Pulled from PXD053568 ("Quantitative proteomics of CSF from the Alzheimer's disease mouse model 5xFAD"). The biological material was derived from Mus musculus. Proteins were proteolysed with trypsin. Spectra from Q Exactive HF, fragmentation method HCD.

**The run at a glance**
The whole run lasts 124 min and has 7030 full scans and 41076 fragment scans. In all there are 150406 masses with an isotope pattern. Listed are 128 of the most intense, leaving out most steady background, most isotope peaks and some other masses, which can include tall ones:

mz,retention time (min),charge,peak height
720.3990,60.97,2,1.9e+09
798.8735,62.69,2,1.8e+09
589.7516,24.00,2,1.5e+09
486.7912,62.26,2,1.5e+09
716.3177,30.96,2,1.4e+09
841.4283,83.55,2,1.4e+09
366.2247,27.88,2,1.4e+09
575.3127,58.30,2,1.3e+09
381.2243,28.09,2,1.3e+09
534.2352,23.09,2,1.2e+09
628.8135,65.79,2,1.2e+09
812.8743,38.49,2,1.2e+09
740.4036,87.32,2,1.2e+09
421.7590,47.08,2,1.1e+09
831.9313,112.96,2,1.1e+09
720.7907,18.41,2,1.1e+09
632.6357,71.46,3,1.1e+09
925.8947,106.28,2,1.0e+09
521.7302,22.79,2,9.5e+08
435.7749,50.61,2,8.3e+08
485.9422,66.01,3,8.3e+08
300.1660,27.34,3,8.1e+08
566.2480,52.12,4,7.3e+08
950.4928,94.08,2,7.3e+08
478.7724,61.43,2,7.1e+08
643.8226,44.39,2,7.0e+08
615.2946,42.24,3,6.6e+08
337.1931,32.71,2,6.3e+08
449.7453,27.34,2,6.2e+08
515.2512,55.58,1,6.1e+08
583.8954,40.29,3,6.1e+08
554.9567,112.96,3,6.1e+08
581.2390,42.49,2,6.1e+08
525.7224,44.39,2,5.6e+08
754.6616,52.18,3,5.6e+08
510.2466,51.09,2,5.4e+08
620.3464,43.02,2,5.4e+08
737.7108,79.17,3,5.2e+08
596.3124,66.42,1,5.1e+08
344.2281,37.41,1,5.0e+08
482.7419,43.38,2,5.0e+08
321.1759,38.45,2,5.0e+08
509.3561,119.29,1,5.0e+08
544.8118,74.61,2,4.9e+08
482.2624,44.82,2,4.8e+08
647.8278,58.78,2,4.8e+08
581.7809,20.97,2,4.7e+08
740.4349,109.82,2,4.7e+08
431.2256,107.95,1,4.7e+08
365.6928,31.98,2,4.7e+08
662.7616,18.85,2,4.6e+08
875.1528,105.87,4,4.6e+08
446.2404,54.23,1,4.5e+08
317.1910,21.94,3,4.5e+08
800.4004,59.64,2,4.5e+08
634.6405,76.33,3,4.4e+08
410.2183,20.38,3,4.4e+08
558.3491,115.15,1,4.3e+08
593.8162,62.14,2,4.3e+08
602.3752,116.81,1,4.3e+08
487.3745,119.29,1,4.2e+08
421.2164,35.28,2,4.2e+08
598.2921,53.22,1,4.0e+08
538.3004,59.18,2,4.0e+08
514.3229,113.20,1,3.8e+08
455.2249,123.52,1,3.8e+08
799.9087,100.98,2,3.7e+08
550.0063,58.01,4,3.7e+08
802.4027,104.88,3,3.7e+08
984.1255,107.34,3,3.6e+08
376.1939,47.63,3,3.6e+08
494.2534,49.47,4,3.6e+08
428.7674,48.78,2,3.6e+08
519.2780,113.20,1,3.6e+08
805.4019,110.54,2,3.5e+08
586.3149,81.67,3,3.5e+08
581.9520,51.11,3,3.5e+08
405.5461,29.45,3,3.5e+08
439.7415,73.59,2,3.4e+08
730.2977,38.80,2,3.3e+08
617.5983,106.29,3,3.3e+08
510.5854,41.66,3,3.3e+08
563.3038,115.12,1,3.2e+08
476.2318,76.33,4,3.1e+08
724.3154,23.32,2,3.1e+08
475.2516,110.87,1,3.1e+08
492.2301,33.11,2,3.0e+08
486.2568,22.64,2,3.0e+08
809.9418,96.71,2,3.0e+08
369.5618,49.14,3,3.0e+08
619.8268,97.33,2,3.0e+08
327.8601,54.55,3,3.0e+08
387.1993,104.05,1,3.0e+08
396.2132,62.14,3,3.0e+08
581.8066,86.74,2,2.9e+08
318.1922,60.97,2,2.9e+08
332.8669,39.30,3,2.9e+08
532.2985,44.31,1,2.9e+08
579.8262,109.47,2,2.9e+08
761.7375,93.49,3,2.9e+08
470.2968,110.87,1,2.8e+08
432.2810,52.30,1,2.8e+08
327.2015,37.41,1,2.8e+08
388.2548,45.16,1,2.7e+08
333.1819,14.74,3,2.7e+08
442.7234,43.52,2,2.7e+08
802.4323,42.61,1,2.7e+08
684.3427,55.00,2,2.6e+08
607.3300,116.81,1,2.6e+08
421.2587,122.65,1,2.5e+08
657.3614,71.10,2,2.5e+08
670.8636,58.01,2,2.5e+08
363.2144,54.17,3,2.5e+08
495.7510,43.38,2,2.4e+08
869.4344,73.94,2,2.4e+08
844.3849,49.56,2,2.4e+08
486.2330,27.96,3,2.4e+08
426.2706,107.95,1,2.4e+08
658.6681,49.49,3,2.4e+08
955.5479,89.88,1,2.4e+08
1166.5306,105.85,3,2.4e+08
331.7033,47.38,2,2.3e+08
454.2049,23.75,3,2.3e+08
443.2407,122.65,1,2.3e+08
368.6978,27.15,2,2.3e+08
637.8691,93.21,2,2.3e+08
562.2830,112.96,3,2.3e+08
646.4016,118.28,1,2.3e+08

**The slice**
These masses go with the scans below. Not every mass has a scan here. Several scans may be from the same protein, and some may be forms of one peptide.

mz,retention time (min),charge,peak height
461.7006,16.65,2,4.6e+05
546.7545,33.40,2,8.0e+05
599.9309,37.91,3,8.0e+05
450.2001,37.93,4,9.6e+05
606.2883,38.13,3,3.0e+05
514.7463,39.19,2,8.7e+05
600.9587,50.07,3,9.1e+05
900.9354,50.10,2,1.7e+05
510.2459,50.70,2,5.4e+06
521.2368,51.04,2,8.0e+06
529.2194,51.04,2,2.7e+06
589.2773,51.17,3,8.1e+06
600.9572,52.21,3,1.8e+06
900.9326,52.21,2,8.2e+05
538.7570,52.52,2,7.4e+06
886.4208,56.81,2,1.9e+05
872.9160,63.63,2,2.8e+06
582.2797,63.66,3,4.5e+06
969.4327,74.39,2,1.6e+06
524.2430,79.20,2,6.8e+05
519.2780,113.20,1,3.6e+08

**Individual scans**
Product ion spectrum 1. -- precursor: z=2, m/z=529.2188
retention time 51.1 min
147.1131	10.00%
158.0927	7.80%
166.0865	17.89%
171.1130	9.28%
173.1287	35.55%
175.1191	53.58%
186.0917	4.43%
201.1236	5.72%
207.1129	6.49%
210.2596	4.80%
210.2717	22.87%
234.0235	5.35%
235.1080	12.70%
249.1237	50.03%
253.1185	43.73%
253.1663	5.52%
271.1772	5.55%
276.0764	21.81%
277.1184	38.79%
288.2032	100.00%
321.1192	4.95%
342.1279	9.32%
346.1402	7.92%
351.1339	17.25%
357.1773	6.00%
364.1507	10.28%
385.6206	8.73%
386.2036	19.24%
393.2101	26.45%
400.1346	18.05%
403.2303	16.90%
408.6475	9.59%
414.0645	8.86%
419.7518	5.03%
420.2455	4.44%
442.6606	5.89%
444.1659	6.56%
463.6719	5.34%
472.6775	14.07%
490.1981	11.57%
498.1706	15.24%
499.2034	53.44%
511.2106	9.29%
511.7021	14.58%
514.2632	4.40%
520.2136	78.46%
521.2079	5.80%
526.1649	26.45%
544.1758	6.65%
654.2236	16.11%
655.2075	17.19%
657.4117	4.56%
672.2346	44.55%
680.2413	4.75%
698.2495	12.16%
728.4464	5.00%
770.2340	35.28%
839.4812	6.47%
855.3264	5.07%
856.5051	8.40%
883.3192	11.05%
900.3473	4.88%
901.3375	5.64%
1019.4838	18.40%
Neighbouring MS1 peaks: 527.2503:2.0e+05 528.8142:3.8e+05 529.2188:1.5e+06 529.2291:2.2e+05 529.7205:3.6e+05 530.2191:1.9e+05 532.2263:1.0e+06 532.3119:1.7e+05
Best candidate: unassigned

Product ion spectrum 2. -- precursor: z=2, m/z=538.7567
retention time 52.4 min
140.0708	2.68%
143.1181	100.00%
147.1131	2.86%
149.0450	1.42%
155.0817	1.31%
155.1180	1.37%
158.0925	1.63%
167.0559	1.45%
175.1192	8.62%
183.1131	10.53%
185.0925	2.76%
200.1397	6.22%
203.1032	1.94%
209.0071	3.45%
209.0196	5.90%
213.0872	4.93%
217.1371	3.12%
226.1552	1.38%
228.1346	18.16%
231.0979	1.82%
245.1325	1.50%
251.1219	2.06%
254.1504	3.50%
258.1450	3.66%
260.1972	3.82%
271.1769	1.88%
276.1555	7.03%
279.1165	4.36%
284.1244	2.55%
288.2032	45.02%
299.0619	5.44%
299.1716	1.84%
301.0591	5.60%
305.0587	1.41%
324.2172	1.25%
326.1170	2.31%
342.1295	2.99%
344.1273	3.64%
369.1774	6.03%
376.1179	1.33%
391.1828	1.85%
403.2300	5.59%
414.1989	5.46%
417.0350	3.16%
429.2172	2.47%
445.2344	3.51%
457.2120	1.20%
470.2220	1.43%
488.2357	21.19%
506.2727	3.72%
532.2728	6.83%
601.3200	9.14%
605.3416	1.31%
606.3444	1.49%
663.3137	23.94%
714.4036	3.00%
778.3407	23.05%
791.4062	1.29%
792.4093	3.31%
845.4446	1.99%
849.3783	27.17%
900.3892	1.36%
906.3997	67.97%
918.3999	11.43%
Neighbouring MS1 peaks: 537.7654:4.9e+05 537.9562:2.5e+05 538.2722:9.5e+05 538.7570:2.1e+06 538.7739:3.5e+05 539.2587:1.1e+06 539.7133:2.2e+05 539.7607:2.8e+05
Best candidate: [Carbamidomethyl]-LGADMEDLR
Reliability: fairly high
From: Apolipoprotein E (Apoe, P08226)
Annotated peaks:
| m/z | ion |
|---|---|
| 175.1192 | y1 |
| 288.2032 | y2 |
| 403.2300 | y3 |
| 532.2728 | y4 |
| 663.3137 | y5 |
| 778.3407 | y6 |
| 849.3783 | y7 |
| 906.3997 | y8 |
| 228.1346 | b2 |
| 299.1716 | b3 |
| 414.1989 | b4 |
| 158.0925 | y1-NH3 |
| 143.1181 | a1 |
| 200.1397 | a2 |
| 271.1769 | a3 |
| 376.1179 | DME internal |

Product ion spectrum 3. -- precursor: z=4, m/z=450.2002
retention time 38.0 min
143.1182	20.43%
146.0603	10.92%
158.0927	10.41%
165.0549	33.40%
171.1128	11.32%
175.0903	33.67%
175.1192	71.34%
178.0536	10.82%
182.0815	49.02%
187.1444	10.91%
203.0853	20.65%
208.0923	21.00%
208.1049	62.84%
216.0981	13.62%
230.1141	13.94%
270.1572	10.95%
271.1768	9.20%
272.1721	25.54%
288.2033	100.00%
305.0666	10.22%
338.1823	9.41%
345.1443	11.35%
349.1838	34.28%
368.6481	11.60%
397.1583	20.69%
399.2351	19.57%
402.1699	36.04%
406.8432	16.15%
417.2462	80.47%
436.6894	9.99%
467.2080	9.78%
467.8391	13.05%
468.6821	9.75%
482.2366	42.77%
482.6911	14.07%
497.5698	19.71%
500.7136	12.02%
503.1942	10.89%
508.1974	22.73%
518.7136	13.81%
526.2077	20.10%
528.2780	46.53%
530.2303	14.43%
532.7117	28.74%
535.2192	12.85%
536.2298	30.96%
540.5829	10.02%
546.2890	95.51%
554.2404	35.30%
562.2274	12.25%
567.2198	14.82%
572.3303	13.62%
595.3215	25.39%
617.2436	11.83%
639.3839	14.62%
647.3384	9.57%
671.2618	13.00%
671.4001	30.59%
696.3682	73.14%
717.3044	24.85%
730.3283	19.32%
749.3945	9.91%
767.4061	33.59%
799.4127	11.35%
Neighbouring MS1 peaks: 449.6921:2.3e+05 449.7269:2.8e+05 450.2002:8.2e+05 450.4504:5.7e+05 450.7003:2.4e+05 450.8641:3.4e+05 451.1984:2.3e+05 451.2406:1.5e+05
Best candidate: NEVHTM[Oxidation]LGQSTEEIR and a calcium ion in place of two protons (+37.947 Da), position not fixed by the fragments
Reliability: fairly high
From: Apolipoprotein E (Apoe, P08226)
Annotated peaks:
| m/z | ion |
|---|---|
| 175.1192 | y1 |
| 288.2033 | y2 |
| 417.2462 | y3 |
| 546.2890 | y4 |
| 647.3384 | y5 |
| 468.6821 | b8++ |
| 532.7117 | b9++ |
| 158.0927 | y1-NH3 |
| 271.1768 | y2-NH3 |
| 399.2351 | y3-H2O |
| 528.2780 | y4-H2O |
| 567.2198 | b10-H2O++ |
| 338.1823 | VHT internal |

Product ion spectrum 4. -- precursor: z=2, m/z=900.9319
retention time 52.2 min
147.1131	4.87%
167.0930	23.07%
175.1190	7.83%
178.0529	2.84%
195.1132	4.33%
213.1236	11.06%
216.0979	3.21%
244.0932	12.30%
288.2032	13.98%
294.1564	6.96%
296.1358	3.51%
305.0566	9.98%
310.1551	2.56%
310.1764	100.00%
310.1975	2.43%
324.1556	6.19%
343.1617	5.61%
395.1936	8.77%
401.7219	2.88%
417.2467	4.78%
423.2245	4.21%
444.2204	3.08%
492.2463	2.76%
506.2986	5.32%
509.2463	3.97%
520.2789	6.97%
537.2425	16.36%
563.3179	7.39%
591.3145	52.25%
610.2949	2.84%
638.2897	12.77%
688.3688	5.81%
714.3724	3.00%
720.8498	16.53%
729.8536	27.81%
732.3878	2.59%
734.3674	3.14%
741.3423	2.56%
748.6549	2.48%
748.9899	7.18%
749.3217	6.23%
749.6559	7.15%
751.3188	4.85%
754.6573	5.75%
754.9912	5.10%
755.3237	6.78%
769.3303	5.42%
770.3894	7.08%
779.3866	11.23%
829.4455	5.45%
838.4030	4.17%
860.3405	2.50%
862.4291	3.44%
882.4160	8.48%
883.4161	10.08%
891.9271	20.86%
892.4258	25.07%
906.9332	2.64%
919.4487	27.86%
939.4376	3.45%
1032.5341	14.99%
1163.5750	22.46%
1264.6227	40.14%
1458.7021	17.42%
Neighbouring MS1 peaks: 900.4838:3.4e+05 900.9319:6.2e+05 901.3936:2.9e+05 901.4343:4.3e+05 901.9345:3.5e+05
Relative to scan 3, this peptide measures about 3.08 Da heavier. The peaks in common include scan 3's y1, y2 and y3.
Best candidate: NEVH[Carbamidomethyl]TMLGQSTEEIR
Reliability: fairly high
From: Apolipoprotein E (Apoe, P08226)
Annotated peaks:
| m/z | ion |
|---|---|
| 175.1190 | y1 |
| 288.2032 | y2 |
| 417.2467 | y3 |
| 734.3674 | y6 |
| 862.4291 | y7 |
| 919.4487 | y8 |
| 1032.5341 | y9 |
| 1163.5750 | y10 |
| 1264.6227 | y11 |
| 1458.7021 | y12 |
| 729.8536 | y12++ |
| 779.3866 | y13++ |
| 244.0932 | b2 |
| 343.1617 | b3 |
| 537.2425 | b4 |
| 638.2897 | b5 |
| 769.3303 | b6 |
| 882.4160 | b7 |
| 939.4376 | b8 |
| 720.8498 | y12-H2O++ |
| 770.3894 | y13-H2O++ |
| 751.3188 | b6-H2O |
| 216.0979 | a2 |
| 509.2463 | a4 |
| 610.2949 | a5 |
| 891.9271 | precursor-H2O++ |
| 892.4258 | precursor-NH3++ |
| 294.1564 | VH[Carbamidomethyl] internal |
| 296.1358 | H[Carbamidomethyl]T internal |

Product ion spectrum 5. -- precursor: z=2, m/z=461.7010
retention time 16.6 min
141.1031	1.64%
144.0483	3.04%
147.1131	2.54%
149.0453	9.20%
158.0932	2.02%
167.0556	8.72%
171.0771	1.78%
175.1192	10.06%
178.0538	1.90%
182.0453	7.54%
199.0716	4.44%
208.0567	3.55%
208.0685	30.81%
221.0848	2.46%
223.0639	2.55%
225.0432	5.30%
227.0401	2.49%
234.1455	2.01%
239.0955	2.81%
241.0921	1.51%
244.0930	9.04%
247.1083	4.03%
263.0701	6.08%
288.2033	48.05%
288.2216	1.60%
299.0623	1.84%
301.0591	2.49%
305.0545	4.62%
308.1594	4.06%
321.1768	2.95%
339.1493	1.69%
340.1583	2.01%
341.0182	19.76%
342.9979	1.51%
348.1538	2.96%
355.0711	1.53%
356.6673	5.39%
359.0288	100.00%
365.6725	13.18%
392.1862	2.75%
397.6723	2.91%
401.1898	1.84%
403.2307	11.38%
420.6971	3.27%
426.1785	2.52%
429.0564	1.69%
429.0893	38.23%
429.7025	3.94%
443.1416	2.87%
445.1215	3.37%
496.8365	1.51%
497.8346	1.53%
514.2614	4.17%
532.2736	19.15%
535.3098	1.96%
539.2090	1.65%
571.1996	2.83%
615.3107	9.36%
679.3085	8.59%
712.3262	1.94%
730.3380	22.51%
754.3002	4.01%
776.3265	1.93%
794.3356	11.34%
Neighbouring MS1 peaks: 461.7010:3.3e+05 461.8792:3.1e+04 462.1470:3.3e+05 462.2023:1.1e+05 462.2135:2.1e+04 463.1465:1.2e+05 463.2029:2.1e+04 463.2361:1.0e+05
Relative to scan 2, this peptide measures about 154.11 Da lighter. Recurring here: scan 2's y1, y2, y3 and y4.
Best candidate: GADM[Oxidation]EDLR
Reliability: high
From: Apolipoprotein E (Apoe, P08226)
Annotated peaks:
| m/z | ion |
|---|---|
| 175.1192 | y1 |
| 288.2033 | y2 |
| 403.2307 | y3 |
| 532.2736 | y4 |
| 679.3085 | y5 |
| 340.1583 | y5++ |
| 794.3356 | y6 |
| 397.6723 | y6++ |
| 244.0930 | b3 |
| 158.0932 | y1-NH3 |
| 514.2614 | y4-H2O |
| 615.3107 | y5-CH4SO |
| 308.1594 | y5-CH4SO++ |
| 730.3380 | y6-CH4SO |
| 776.3265 | y6-H2O |
| 365.6725 | y6-CH4SO++ |
| 571.1996 | b6-CH4SO |
| 429.7025 | precursor-CH4SO++ |

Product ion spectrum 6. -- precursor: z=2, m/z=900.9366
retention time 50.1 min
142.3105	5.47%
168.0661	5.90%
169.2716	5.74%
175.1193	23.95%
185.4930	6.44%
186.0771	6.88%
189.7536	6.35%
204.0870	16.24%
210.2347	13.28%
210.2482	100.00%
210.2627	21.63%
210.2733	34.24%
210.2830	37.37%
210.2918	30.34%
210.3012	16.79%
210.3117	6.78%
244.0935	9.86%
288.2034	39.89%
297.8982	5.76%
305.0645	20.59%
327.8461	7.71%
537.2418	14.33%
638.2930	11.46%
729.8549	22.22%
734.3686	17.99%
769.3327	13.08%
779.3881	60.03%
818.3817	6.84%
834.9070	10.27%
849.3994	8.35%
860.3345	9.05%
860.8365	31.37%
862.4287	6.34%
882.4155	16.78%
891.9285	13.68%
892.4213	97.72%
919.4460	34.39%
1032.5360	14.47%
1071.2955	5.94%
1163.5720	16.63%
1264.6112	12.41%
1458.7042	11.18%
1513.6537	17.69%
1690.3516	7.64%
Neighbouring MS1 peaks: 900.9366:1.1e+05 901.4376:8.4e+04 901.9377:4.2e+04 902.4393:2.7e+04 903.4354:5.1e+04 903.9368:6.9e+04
Same precursor as scan 4, but 2 min earlier. The peaks in common include that scan's y7, y8, y9, y10, y11, y12, y12++ and y13++.
Best candidate: NEVH[Carbamidomethyl]TMLGQSTEEIR
Reliability: fairly high
From: Apolipoprotein E (Apoe, P08226)
Annotated peaks:
| m/z | ion |
|---|---|
| 175.1193 | y1 |
| 288.2034 | y2 |
| 734.3686 | y6 |
| 862.4287 | y7 |
| 919.4460 | y8 |
| 1032.5360 | y9 |
| 1163.5720 | y10 |
| 1264.6112 | y11 |
| 1458.7042 | y12 |
| 729.8549 | y12++ |
| 779.3881 | y13++ |
| 244.0935 | b2 |
| 537.2418 | b4 |
| 638.2930 | b5 |
| 769.3327 | b6 |
| 882.4155 | b7 |
| 1513.6537 | b13 |
| 834.9070 | y14-H2O++ |
| 891.9285 | precursor-H2O++ |
| 892.4213 | precursor-NH3++ |

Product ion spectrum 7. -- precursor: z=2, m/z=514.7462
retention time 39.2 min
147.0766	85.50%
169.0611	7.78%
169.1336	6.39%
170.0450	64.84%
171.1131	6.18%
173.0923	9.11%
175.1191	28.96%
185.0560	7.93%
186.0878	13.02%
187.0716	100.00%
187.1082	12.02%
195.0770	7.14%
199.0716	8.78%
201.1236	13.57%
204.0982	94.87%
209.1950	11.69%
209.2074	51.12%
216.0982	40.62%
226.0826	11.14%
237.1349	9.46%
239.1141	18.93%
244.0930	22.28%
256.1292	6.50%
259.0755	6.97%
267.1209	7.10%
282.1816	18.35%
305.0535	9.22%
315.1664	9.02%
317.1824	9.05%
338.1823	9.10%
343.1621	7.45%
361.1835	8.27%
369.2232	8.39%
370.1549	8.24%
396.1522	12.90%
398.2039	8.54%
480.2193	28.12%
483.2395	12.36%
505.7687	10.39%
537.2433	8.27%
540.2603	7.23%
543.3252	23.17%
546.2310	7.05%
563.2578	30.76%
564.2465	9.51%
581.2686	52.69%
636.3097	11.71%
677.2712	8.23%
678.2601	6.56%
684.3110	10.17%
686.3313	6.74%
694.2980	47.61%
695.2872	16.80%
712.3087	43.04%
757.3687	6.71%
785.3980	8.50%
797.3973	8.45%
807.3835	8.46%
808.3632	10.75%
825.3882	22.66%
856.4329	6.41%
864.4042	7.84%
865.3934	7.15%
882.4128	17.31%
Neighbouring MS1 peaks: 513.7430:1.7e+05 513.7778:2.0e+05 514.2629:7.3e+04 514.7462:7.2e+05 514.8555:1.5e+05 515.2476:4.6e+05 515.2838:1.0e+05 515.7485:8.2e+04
Relative to scan 4, the neutral mass is about 772.37 Da lighter. Shared peaks include that scan's b2 and b3. Shifted by that mass: that scan's y8 to 147.0766 (y1 here), y12 to 686.3313 (y6 here).
Best candidate: NEVHTMLGQ
Reliability: high
From: Apolipoprotein E (Apoe, P08226)
Annotated peaks:
| m/z | ion |
|---|---|
| 147.0766 | y1 |
| 204.0982 | y2 |
| 317.1824 | y3 |
| 686.3313 | y6 |
| 785.3980 | y7 |
| 244.0930 | b2 |
| 343.1621 | b3 |
| 480.2193 | b4 |
| 581.2686 | b5 |
| 712.3087 | b6 |
| 825.3882 | b7 |
| 882.4128 | b8 |
| 186.0878 | y2-H2O |
| 187.0716 | y2-NH3 |
| 226.0826 | b2-H2O |
| 563.2578 | b5-H2O |
| 564.2465 | b5-NH3 |
| 694.2980 | b6-H2O |
| 695.2872 | b6-NH3 |
| 807.3835 | b7-H2O |
| 808.3632 | b7-NH3 |
| 864.4042 | b8-H2O |
| 865.3934 | b8-NH3 |
| 216.0982 | a2 |
| 315.1664 | a3 |
| 684.3110 | a6 |
| 797.3973 | a7 |
| 171.1131 | LG internal |
| 237.1349 | VH internal |
| 239.1141 | HT internal |
| 338.1823 | VHT internal |
| 370.1549 | HTM internal |
| 483.2395 | HTML internal |

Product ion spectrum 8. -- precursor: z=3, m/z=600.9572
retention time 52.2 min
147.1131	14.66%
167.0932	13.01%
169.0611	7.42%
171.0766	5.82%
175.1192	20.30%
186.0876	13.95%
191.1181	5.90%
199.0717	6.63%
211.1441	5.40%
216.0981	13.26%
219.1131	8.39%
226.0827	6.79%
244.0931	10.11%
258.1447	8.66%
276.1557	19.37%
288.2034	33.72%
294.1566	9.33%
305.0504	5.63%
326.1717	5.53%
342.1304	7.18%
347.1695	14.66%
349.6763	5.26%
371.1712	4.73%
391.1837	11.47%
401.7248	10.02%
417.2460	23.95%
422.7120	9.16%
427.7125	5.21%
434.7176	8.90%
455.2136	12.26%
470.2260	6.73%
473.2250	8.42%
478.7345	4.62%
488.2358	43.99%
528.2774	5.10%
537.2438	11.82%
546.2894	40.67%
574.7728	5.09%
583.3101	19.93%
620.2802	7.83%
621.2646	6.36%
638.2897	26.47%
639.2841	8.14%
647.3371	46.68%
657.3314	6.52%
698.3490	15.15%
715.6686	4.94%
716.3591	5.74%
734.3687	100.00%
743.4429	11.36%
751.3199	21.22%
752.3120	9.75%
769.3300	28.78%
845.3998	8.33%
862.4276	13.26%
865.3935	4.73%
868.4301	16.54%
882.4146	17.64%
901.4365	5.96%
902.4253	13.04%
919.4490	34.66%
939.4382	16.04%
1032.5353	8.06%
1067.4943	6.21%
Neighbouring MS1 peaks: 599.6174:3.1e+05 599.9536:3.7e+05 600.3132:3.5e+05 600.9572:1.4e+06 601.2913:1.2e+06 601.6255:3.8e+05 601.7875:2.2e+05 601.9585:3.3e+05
Same neutral mass as scan 4, in a different charge state and at about the same time. The peaks in common include that scan's b8, y1, y2, y3, y6, y7, y8 and y9.
Best candidate: NEVH[Carbamidomethyl]TMLGQSTEEIR
Reliability: medium
From: Apolipoprotein E (Apoe, P08226), if the peptide is right
Annotated peaks:
| m/z | ion |
|---|---|
| 175.1192 | y1 |
| 288.2034 | y2 |
| 417.2460 | y3 |
| 546.2894 | y4 |
| 647.3371 | y5 |
| 734.3687 | y6 |
| 862.4276 | y7 |
| 919.4490 | y8 |
| 1032.5353 | y9 |
| 244.0931 | b2 |
| 537.2438 | b4 |
| 638.2897 | b5 |
| 769.3300 | b6 |
| 882.4146 | b7 |
| 939.4382 | b8 |
| 470.2260 | b8++ |
| 1067.4943 | b9 |
| 528.2774 | y4-H2O |
| 716.3591 | y6-H2O |
| 845.3998 | y7-NH3 |
| 422.7120 | y7-H2O++ |
| 901.4365 | y8-H2O |
| 902.4253 | y8-NH3 |
| 226.0827 | b2-H2O |
| 620.2802 | b5-H2O |
| 621.2646 | b5-NH3 |
| 751.3199 | b6-H2O |
| 865.3935 | b7-NH3 |
| 216.0981 | a2 |
| 186.0876 | GQ internal |
| 294.1566 | VH[Carbamidomethyl] internal |
| 473.2250 | TEEI internal |

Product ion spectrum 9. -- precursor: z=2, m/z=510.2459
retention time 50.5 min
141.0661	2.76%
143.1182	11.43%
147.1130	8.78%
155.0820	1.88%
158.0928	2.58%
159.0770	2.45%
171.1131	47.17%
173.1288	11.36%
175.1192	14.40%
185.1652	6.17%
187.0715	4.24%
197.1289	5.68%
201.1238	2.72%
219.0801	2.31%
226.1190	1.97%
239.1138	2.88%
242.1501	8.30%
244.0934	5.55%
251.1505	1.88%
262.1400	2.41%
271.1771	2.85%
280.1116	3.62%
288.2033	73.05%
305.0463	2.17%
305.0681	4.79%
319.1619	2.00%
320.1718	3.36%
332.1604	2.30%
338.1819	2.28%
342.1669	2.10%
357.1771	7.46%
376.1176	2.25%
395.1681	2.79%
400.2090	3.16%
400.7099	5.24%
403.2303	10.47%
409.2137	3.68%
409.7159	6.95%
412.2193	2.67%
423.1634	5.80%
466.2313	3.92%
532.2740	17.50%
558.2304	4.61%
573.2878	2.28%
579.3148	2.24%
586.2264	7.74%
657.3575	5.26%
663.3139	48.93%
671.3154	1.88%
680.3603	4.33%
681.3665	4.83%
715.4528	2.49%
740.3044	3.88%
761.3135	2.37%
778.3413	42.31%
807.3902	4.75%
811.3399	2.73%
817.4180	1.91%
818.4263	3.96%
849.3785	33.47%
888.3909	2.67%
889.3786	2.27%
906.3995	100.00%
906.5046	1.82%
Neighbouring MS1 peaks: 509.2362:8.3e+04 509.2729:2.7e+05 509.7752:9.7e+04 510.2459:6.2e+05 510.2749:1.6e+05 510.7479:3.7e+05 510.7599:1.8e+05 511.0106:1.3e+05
Relative to scan 2, the neutral mass is about 57.02 Da lighter. Recurring here: that scan's y1, y2, y3, y4, y5, y6, y7 and y8. Shifted by that mass: that scan's b2 to 171.1131, b3 to 242.1501, b4 to 357.1771.
Best candidate: LGADMEDLR
Reliability: high
From: Apolipoprotein E (Apoe, P08226)
Annotated peaks:
| m/z | ion |
|---|---|
| 175.1192 | y1 |
| 288.2033 | y2 |
| 403.2303 | y3 |
| 532.2740 | y4 |
| 663.3139 | y5 |
| 332.1604 | y5++ |
| 778.3413 | y6 |
| 849.3785 | y7 |
| 906.3995 | y8 |
| 171.1131 | b2 |
| 242.1501 | b3 |
| 357.1771 | b4 |
| 158.0928 | y1-NH3 |
| 271.1771 | y2-NH3 |
| 761.3135 | y6-NH3 |
| 888.3909 | y8-H2O |
| 889.3786 | y8-NH3 |
| 143.1182 | a2 |
| 159.0770 | AD-CO internal |
| 187.0715 | AD internal |
| 244.0934 | GAD internal |
| 376.1176 | DME internal |

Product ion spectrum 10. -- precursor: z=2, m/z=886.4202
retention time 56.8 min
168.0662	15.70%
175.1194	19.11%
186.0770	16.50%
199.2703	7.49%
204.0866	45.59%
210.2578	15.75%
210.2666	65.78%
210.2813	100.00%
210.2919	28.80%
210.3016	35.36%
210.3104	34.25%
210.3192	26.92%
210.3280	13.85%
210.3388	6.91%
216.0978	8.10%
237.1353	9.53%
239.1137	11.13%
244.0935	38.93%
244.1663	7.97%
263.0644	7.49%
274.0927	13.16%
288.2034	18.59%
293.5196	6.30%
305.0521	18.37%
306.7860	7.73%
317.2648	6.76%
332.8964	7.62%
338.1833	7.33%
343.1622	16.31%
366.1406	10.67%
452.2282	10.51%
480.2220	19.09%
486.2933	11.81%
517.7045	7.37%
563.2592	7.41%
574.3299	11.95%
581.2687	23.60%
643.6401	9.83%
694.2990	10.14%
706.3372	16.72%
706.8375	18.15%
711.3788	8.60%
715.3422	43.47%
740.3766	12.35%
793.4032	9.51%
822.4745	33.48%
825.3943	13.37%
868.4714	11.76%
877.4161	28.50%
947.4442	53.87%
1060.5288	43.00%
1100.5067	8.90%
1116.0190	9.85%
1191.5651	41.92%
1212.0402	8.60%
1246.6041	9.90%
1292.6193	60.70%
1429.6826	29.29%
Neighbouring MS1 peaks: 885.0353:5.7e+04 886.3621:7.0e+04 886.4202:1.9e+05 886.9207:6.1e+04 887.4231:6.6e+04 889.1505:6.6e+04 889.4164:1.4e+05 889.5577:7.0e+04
Relative to scan 4, the neutral mass is about 29.02 Da lighter. The peaks in common include that scan's b2, b3, y1 and y2. Shifted by that mass, divided by the ion's charge: that scan's y12 to 1429.6826, y12++ to 715.3422.
Best candidate: NEVHTMLGQST[Formyl]EEIR
Reliability: medium
Competing matches: NEVHTMLGQS[Formyl]TEEIR, very low
From: Apolipoprotein E (Apoe, P08226), if the peptide is right
Annotated peaks (best match):
| m/z | ion |
|---|---|
| 175.1194 | y1 |
| 288.2034 | y2 |
| 947.4442 | y8 |
| 1060.5288 | y9 |
| 1191.5651 | y10 |
| 1292.6193 | y11 |
| 1429.6826 | y12 |
| 715.3422 | y12++ |
| 244.0935 | b2 |
| 343.1622 | b3 |
| 480.2220 | b4 |
| 581.2687 | b5 |
| 825.3943 | b7 |
| 706.3372 | y12-H2O++ |
| 563.2592 | b5-H2O |
| 694.2990 | b6-H2O |
| 216.0978 | a2 |
| 452.2282 | a4 |
| 877.4161 | precursor-H2O++ |
| 237.1353 | VH internal |
| 239.1137 | HT internal |
| 338.1833 | VHT internal |
| 706.8375 | y12-H2O++ 13C |

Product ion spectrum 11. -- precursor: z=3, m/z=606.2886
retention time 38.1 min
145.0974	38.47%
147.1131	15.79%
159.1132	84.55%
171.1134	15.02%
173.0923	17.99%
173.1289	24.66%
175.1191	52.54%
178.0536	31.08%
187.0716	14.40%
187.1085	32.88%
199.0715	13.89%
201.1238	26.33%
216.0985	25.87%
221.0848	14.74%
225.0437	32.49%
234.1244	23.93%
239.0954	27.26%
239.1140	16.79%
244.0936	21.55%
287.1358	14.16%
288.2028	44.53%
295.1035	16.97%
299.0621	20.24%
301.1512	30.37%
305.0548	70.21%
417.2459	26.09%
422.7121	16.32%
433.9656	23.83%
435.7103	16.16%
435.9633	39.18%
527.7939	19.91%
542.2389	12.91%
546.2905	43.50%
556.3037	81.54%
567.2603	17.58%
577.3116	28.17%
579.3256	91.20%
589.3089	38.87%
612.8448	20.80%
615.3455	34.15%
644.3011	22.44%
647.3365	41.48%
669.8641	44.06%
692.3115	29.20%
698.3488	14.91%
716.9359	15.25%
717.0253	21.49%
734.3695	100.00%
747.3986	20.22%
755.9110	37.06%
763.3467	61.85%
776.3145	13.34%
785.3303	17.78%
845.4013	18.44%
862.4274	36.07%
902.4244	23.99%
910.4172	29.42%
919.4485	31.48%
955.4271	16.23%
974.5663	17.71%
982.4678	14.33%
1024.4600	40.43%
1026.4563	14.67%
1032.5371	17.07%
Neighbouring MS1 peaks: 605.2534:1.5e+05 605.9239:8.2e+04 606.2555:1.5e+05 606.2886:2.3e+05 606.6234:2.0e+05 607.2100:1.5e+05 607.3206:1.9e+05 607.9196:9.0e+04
Relative to scan 6, this peptide measures about 15.99 Da heavier. The peaks in common include that scan's b2, y1, y2, y6, y7, y8 and y9. Moved by the same mass: scan 6's b6 to 785.3303.
Best candidate: NEVH[Carbamidomethyl]TM[Oxidation]LGQSTEEIR
Reliability: medium
From: Apolipoprotein E (Apoe, P08226), if the peptide is right
Annotated peaks:
| m/z | ion |
|---|---|
| 175.1191 | y1 |
| 288.2028 | y2 |
| 417.2459 | y3 |
| 546.2905 | y4 |
| 647.3365 | y5 |
| 734.3695 | y6 |
| 862.4274 | y7 |
| 919.4485 | y8 |
| 1032.5371 | y9 |
| 244.0936 | b2 |
| 785.3303 | b6 |
| 955.4271 | b8 |
| 845.4013 | y7-NH3 |
| 422.7121 | y7-H2O++ |
| 902.4244 | y8-NH3 |
| 216.0985 | a2 |
| 542.2389 | VH[Carbamidomethyl]TM[Oxidation] internal |

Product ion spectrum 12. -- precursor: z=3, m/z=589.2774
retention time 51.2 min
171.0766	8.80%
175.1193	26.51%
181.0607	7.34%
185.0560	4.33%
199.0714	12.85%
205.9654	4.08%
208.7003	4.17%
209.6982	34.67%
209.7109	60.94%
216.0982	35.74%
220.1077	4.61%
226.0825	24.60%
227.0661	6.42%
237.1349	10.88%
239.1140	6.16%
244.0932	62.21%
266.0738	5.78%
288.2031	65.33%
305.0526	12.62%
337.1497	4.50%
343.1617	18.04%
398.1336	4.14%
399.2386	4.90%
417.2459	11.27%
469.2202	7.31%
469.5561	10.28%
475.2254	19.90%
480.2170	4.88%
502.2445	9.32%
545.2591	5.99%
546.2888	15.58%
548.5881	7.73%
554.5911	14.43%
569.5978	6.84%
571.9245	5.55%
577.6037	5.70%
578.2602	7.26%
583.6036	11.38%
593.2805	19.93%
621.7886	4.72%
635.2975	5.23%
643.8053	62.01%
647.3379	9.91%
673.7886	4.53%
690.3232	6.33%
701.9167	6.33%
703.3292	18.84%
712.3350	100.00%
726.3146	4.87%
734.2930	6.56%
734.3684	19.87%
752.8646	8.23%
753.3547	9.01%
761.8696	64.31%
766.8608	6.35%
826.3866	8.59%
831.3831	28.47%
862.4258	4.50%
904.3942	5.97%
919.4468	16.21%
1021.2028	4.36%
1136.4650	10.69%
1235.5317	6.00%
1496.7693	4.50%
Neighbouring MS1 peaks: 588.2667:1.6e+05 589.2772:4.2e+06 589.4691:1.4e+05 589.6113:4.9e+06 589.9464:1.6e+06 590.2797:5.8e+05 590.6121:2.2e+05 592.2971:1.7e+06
Best candidate: no reliable match

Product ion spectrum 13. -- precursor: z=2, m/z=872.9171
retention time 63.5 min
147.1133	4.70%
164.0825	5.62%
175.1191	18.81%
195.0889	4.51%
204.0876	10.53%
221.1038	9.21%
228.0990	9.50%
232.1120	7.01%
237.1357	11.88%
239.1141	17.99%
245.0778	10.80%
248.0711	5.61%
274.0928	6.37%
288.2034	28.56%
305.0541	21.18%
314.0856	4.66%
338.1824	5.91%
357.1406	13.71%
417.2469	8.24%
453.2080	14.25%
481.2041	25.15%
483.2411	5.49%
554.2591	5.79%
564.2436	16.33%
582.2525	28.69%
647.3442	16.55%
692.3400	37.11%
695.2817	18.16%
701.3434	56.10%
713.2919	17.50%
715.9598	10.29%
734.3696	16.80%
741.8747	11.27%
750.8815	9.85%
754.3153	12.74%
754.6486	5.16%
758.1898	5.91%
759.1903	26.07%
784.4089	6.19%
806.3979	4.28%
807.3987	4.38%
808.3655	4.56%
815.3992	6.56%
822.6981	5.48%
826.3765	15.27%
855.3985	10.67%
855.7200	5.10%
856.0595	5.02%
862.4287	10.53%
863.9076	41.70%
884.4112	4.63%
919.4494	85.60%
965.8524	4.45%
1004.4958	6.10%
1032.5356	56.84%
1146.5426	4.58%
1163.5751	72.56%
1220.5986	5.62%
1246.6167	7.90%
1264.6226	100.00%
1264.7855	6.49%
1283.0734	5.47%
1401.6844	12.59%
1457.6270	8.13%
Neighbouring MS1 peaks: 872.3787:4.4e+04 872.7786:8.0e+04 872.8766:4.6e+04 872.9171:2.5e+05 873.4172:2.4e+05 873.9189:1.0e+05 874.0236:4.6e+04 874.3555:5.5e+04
Against scan 4, the neutral mass is about 56.03 Da lighter. Shared peaks include scan 4's y2, y3, y6, y7, y8, y9, y10 and y11. Shifted by that mass: scan 4's b4 to 481.2041, b5 to 582.2525, b6 to 713.2919, b7 to 826.3765.
Best candidate: N[Deamidated]EVHTMLGQSTEEIR
Reliability: high
From: Apolipoprotein E (Apoe, P08226)
Annotated peaks:
| m/z | ion |
|---|---|
| 175.1191 | y1 |
| 288.2034 | y2 |
| 417.2469 | y3 |
| 647.3442 | y5 |
| 734.3696 | y6 |
| 862.4287 | y7 |
| 919.4494 | y8 |
| 1032.5356 | y9 |
| 1163.5751 | y10 |
| 1264.6226 | y11 |
| 1401.6844 | y12 |
| 701.3434 | y12++ |
| 750.8815 | y13++ |
| 815.3992 | y14++ |
| 245.0778 | b2 |
| 481.2041 | b4 |
| 582.2525 | b5 |
| 713.2919 | b6 |
| 826.3765 | b7 |
| 1457.6270 | b13 |
| 1146.5426 | y10-NH3 |
| 1246.6167 | y11-H2O |
| 692.3400 | y12-H2O++ |
| 741.8747 | y13-H2O++ |
| 806.3979 | y14-H2O++ |
| 564.2436 | b5-H2O |
| 695.2817 | b6-H2O |
| 808.3655 | b7-H2O |
| 453.2080 | a4 |
| 554.2591 | a5 |
| 863.9076 | precursor-H2O++ |
| 221.1038 | HT-H2O internal |
| 237.1357 | VH internal |
| 239.1141 | HT internal |
| 338.1824 | VHT internal |
| 483.2411 | HTML internal |

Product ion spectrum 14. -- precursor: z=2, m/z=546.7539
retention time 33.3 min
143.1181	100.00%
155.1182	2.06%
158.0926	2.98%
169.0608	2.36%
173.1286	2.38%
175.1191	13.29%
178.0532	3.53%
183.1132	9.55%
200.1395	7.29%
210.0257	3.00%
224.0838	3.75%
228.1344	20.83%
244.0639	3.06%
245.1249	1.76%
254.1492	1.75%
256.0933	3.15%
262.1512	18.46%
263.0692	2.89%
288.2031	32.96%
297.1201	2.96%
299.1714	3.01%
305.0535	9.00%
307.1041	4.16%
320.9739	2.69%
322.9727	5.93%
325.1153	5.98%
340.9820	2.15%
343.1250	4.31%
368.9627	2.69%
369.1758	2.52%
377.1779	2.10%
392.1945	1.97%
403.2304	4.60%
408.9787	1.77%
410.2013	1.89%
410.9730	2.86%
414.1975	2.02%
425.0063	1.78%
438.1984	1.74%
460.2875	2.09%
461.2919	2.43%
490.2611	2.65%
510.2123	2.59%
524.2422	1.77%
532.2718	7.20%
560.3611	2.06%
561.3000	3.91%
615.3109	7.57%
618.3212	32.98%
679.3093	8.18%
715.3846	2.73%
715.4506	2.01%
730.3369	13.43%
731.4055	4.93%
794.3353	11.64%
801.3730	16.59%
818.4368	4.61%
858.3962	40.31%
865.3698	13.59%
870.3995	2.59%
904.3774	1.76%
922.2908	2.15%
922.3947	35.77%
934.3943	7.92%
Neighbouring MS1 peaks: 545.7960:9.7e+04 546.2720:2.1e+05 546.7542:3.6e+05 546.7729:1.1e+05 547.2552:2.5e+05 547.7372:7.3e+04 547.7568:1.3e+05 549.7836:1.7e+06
Relative to scan 2, this peptide measures about 15.99 Da heavier. Shared peaks include that scan's b2, b3, b4, y1, y2, y3 and y4. Moved by the same mass: that scan's y5 to 679.3093, y6 to 794.3353, y7 to 865.3698, y8 to 922.3947.
Best candidate: [Carbamidomethyl]-LGADM[Oxidation]EDLR
Reliability: medium
From: Apolipoprotein E (Apoe, P08226), if the peptide is right
Annotated peaks:
| m/z | ion |
|---|---|
| 175.1191 | y1 |
| 288.2031 | y2 |
| 403.2304 | y3 |
| 532.2718 | y4 |
| 679.3093 | y5 |
| 794.3353 | y6 |
| 865.3698 | y7 |
| 922.3947 | y8 |
| 228.1344 | b2 |
| 299.1714 | b3 |
| 414.1975 | b4 |
| 158.0926 | y1-NH3 |
| 615.3109 | y5-CH4SO |
| 730.3369 | y6-CH4SO |
| 801.3730 | y7-CH4SO |
| 858.3962 | y8-CH4SO |
| 904.3774 | y8-H2O |
| 143.1181 | a1 |
| 200.1395 | a2 |
| 263.0692 | DM[Oxidation] internal |

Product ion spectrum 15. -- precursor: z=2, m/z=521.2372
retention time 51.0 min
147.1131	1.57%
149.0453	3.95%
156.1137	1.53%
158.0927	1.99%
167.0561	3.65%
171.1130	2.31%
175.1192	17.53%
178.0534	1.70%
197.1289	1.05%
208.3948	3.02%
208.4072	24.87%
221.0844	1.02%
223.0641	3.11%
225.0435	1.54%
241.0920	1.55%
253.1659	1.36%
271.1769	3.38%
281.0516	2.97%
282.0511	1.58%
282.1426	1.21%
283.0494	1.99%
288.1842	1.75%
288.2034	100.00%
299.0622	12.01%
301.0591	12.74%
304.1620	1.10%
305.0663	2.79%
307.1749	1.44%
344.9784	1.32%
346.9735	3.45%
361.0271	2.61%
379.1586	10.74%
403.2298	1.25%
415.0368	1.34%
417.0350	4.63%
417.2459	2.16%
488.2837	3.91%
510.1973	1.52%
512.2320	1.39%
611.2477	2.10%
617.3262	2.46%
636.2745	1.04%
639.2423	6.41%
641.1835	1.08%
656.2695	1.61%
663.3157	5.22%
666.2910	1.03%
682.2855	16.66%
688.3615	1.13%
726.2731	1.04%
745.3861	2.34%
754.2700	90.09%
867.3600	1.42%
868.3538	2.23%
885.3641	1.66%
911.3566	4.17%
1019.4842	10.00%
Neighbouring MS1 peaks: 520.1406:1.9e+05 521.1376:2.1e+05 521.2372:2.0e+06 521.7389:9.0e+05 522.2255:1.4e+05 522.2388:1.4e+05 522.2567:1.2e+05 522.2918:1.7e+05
Against scan 9, this peptide measures about 21.98 Da heavier. The peaks in common include that scan's b2, y1, y2, y3 and y5. Moved by the same mass: scan 9's b4 to 379.1586.
Best candidate: LGADMEDLR with a sodium ion in place of a proton (+21.982 Da); the site is not settled
Reliability: fairly high
From: Apolipoprotein E (Apoe, P08226)
Annotated peaks:
| m/z | ion |
|---|---|
| 175.1192 | y1 |
| 288.2034 | y2 |
| 403.2298 | y3 |
| 663.3157 | y5 |
| 171.1130 | b2 |
| 379.1586 | b4 |
| 510.1973 | b5 |
| 639.2423 | b6 |
| 754.2700 | b7 |
| 867.3600 | b8 |
| 158.0927 | y1-NH3 |
| 271.1769 | y2-NH3 |
| 911.3566 | y8-NH3 |
| 611.2477 | a6 |
| 726.2731 | a7 |
| 512.2320 | precursor-H2O++ |

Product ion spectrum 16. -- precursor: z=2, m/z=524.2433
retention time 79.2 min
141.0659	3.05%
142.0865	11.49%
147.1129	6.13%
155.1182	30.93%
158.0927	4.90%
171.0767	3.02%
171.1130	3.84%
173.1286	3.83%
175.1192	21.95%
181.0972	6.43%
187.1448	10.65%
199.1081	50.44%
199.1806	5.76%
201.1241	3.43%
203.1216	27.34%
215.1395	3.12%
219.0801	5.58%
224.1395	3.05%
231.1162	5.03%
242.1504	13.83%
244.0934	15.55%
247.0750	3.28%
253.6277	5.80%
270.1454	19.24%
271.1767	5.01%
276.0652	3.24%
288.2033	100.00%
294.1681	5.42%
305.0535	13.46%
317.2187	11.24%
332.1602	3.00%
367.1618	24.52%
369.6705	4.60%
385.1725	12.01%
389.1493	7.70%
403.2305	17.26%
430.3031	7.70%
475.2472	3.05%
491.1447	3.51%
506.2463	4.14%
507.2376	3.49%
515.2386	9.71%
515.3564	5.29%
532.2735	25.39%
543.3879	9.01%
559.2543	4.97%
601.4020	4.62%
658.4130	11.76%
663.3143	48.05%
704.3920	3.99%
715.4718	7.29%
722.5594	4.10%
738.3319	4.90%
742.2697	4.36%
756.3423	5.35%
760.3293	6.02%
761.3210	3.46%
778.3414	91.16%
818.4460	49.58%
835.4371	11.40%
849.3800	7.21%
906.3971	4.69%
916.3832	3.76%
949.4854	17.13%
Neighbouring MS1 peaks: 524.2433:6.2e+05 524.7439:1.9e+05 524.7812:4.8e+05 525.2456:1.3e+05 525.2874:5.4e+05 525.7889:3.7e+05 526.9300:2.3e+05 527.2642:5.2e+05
Relative to scan 9, this peptide measures about 27.99 Da heavier. Shared peaks include scan 9's y2, y3, y4, y5, y5++, y6, y7 and y8. Moved by the same mass: scan 9's b2 to 199.1081, b3 to 270.1454, b4 to 385.1725.
Best candidate: [Formyl]-LGADMEDLR
Reliability: fairly high
From: Apolipoprotein E (Apoe, P08226)
Annotated peaks:
| m/z | ion |
|---|---|
| 175.1192 | y1 |
| 288.2033 | y2 |
| 403.2305 | y3 |
| 532.2735 | y4 |
| 663.3143 | y5 |
| 332.1602 | y5++ |
| 778.3414 | y6 |
| 849.3800 | y7 |
| 906.3971 | y8 |
| 142.0865 | b1 |
| 199.1081 | b2 |
| 270.1454 | b3 |
| 385.1725 | b4 |
| 158.0927 | y1-NH3 |
| 271.1767 | y2-NH3 |
| 760.3293 | y6-H2O |
| 761.3210 | y6-NH3 |
| 181.0972 | b2-H2O |
| 367.1618 | b4-H2O |
| 742.2697 | b7-H2O |
| 171.1130 | a2 |
| 242.1504 | a3 |
| 515.2386 | precursor-H2O++ |
| 219.0801 | DM-CO internal |
| 244.0934 | GAD internal |
| 247.0750 | DM internal |
| 491.1447 | DMED internal |

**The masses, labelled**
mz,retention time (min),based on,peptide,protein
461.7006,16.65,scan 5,GADM[Oxidation]EDLR,Apoe
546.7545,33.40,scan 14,[Carbamidomethyl]-LGADM[Oxidation]EDLR (uncertain),"Apoe, if the peptide is right"
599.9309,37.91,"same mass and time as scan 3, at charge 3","NEVHTM[Oxidation]LGQSTEEIR plus a calcium ion in place of two protons (+37.947 Da), site not determined",Apoe
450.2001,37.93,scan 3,NEVHTM[Oxidation]LGQSTEEIR + a calcium ion in place of two protons (+37.947 Da) (site open),Apoe
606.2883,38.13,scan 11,NEVH[Carbamidomethyl]TM[Oxidation]LGQSTEEIR (uncertain),"Apoe, if the peptide is right"
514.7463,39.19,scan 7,NEVHTMLGQ,Apoe
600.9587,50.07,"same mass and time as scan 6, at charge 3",NEVH[Carbamidomethyl]TMLGQSTEEIR,Apoe
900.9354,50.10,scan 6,NEVH[Carbamidomethyl]TMLGQSTEEIR,Apoe
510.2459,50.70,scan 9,LGADMEDLR,Apoe
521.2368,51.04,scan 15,LGADMEDLR with a sodium ion in place of a proton (+21.982 Da); the site is not settled,Apoe
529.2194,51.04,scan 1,unlabelled,-
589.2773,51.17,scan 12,unlabelled,-
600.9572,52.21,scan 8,NEVH[Carbamidomethyl]TMLGQSTEEIR (uncertain),"Apoe, if the peptide is right"
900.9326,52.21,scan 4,NEVH[Carbamidomethyl]TMLGQSTEEIR,Apoe
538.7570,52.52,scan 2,[Carbamidomethyl]-LGADMEDLR,Apoe
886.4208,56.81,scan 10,NEVHTMLGQST[Formyl]EEIR (uncertain),"Apoe, if the peptide is right"
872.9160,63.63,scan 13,N[Deamidated]EVHTMLGQSTEEIR,Apoe
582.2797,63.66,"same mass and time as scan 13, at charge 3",N[Deamidated]EVHTMLGQSTEEIR,Apoe
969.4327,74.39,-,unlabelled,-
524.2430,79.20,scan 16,[Formyl]-LGADMEDLR,Apoe
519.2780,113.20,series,"probably a PEG-type polymer or detergent, one of a series with steps of C2H4O",-

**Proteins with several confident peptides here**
- Scans 2, 3, 4, 5, 6, 7, 9, 13, 15 and 16: 4 peptides of Apolipoprotein E (Apoe, P08226). These scans cover residues 114-122 and 130-144 of its 311 residues. Scans 8, 10, 11 and 14 may belong here too.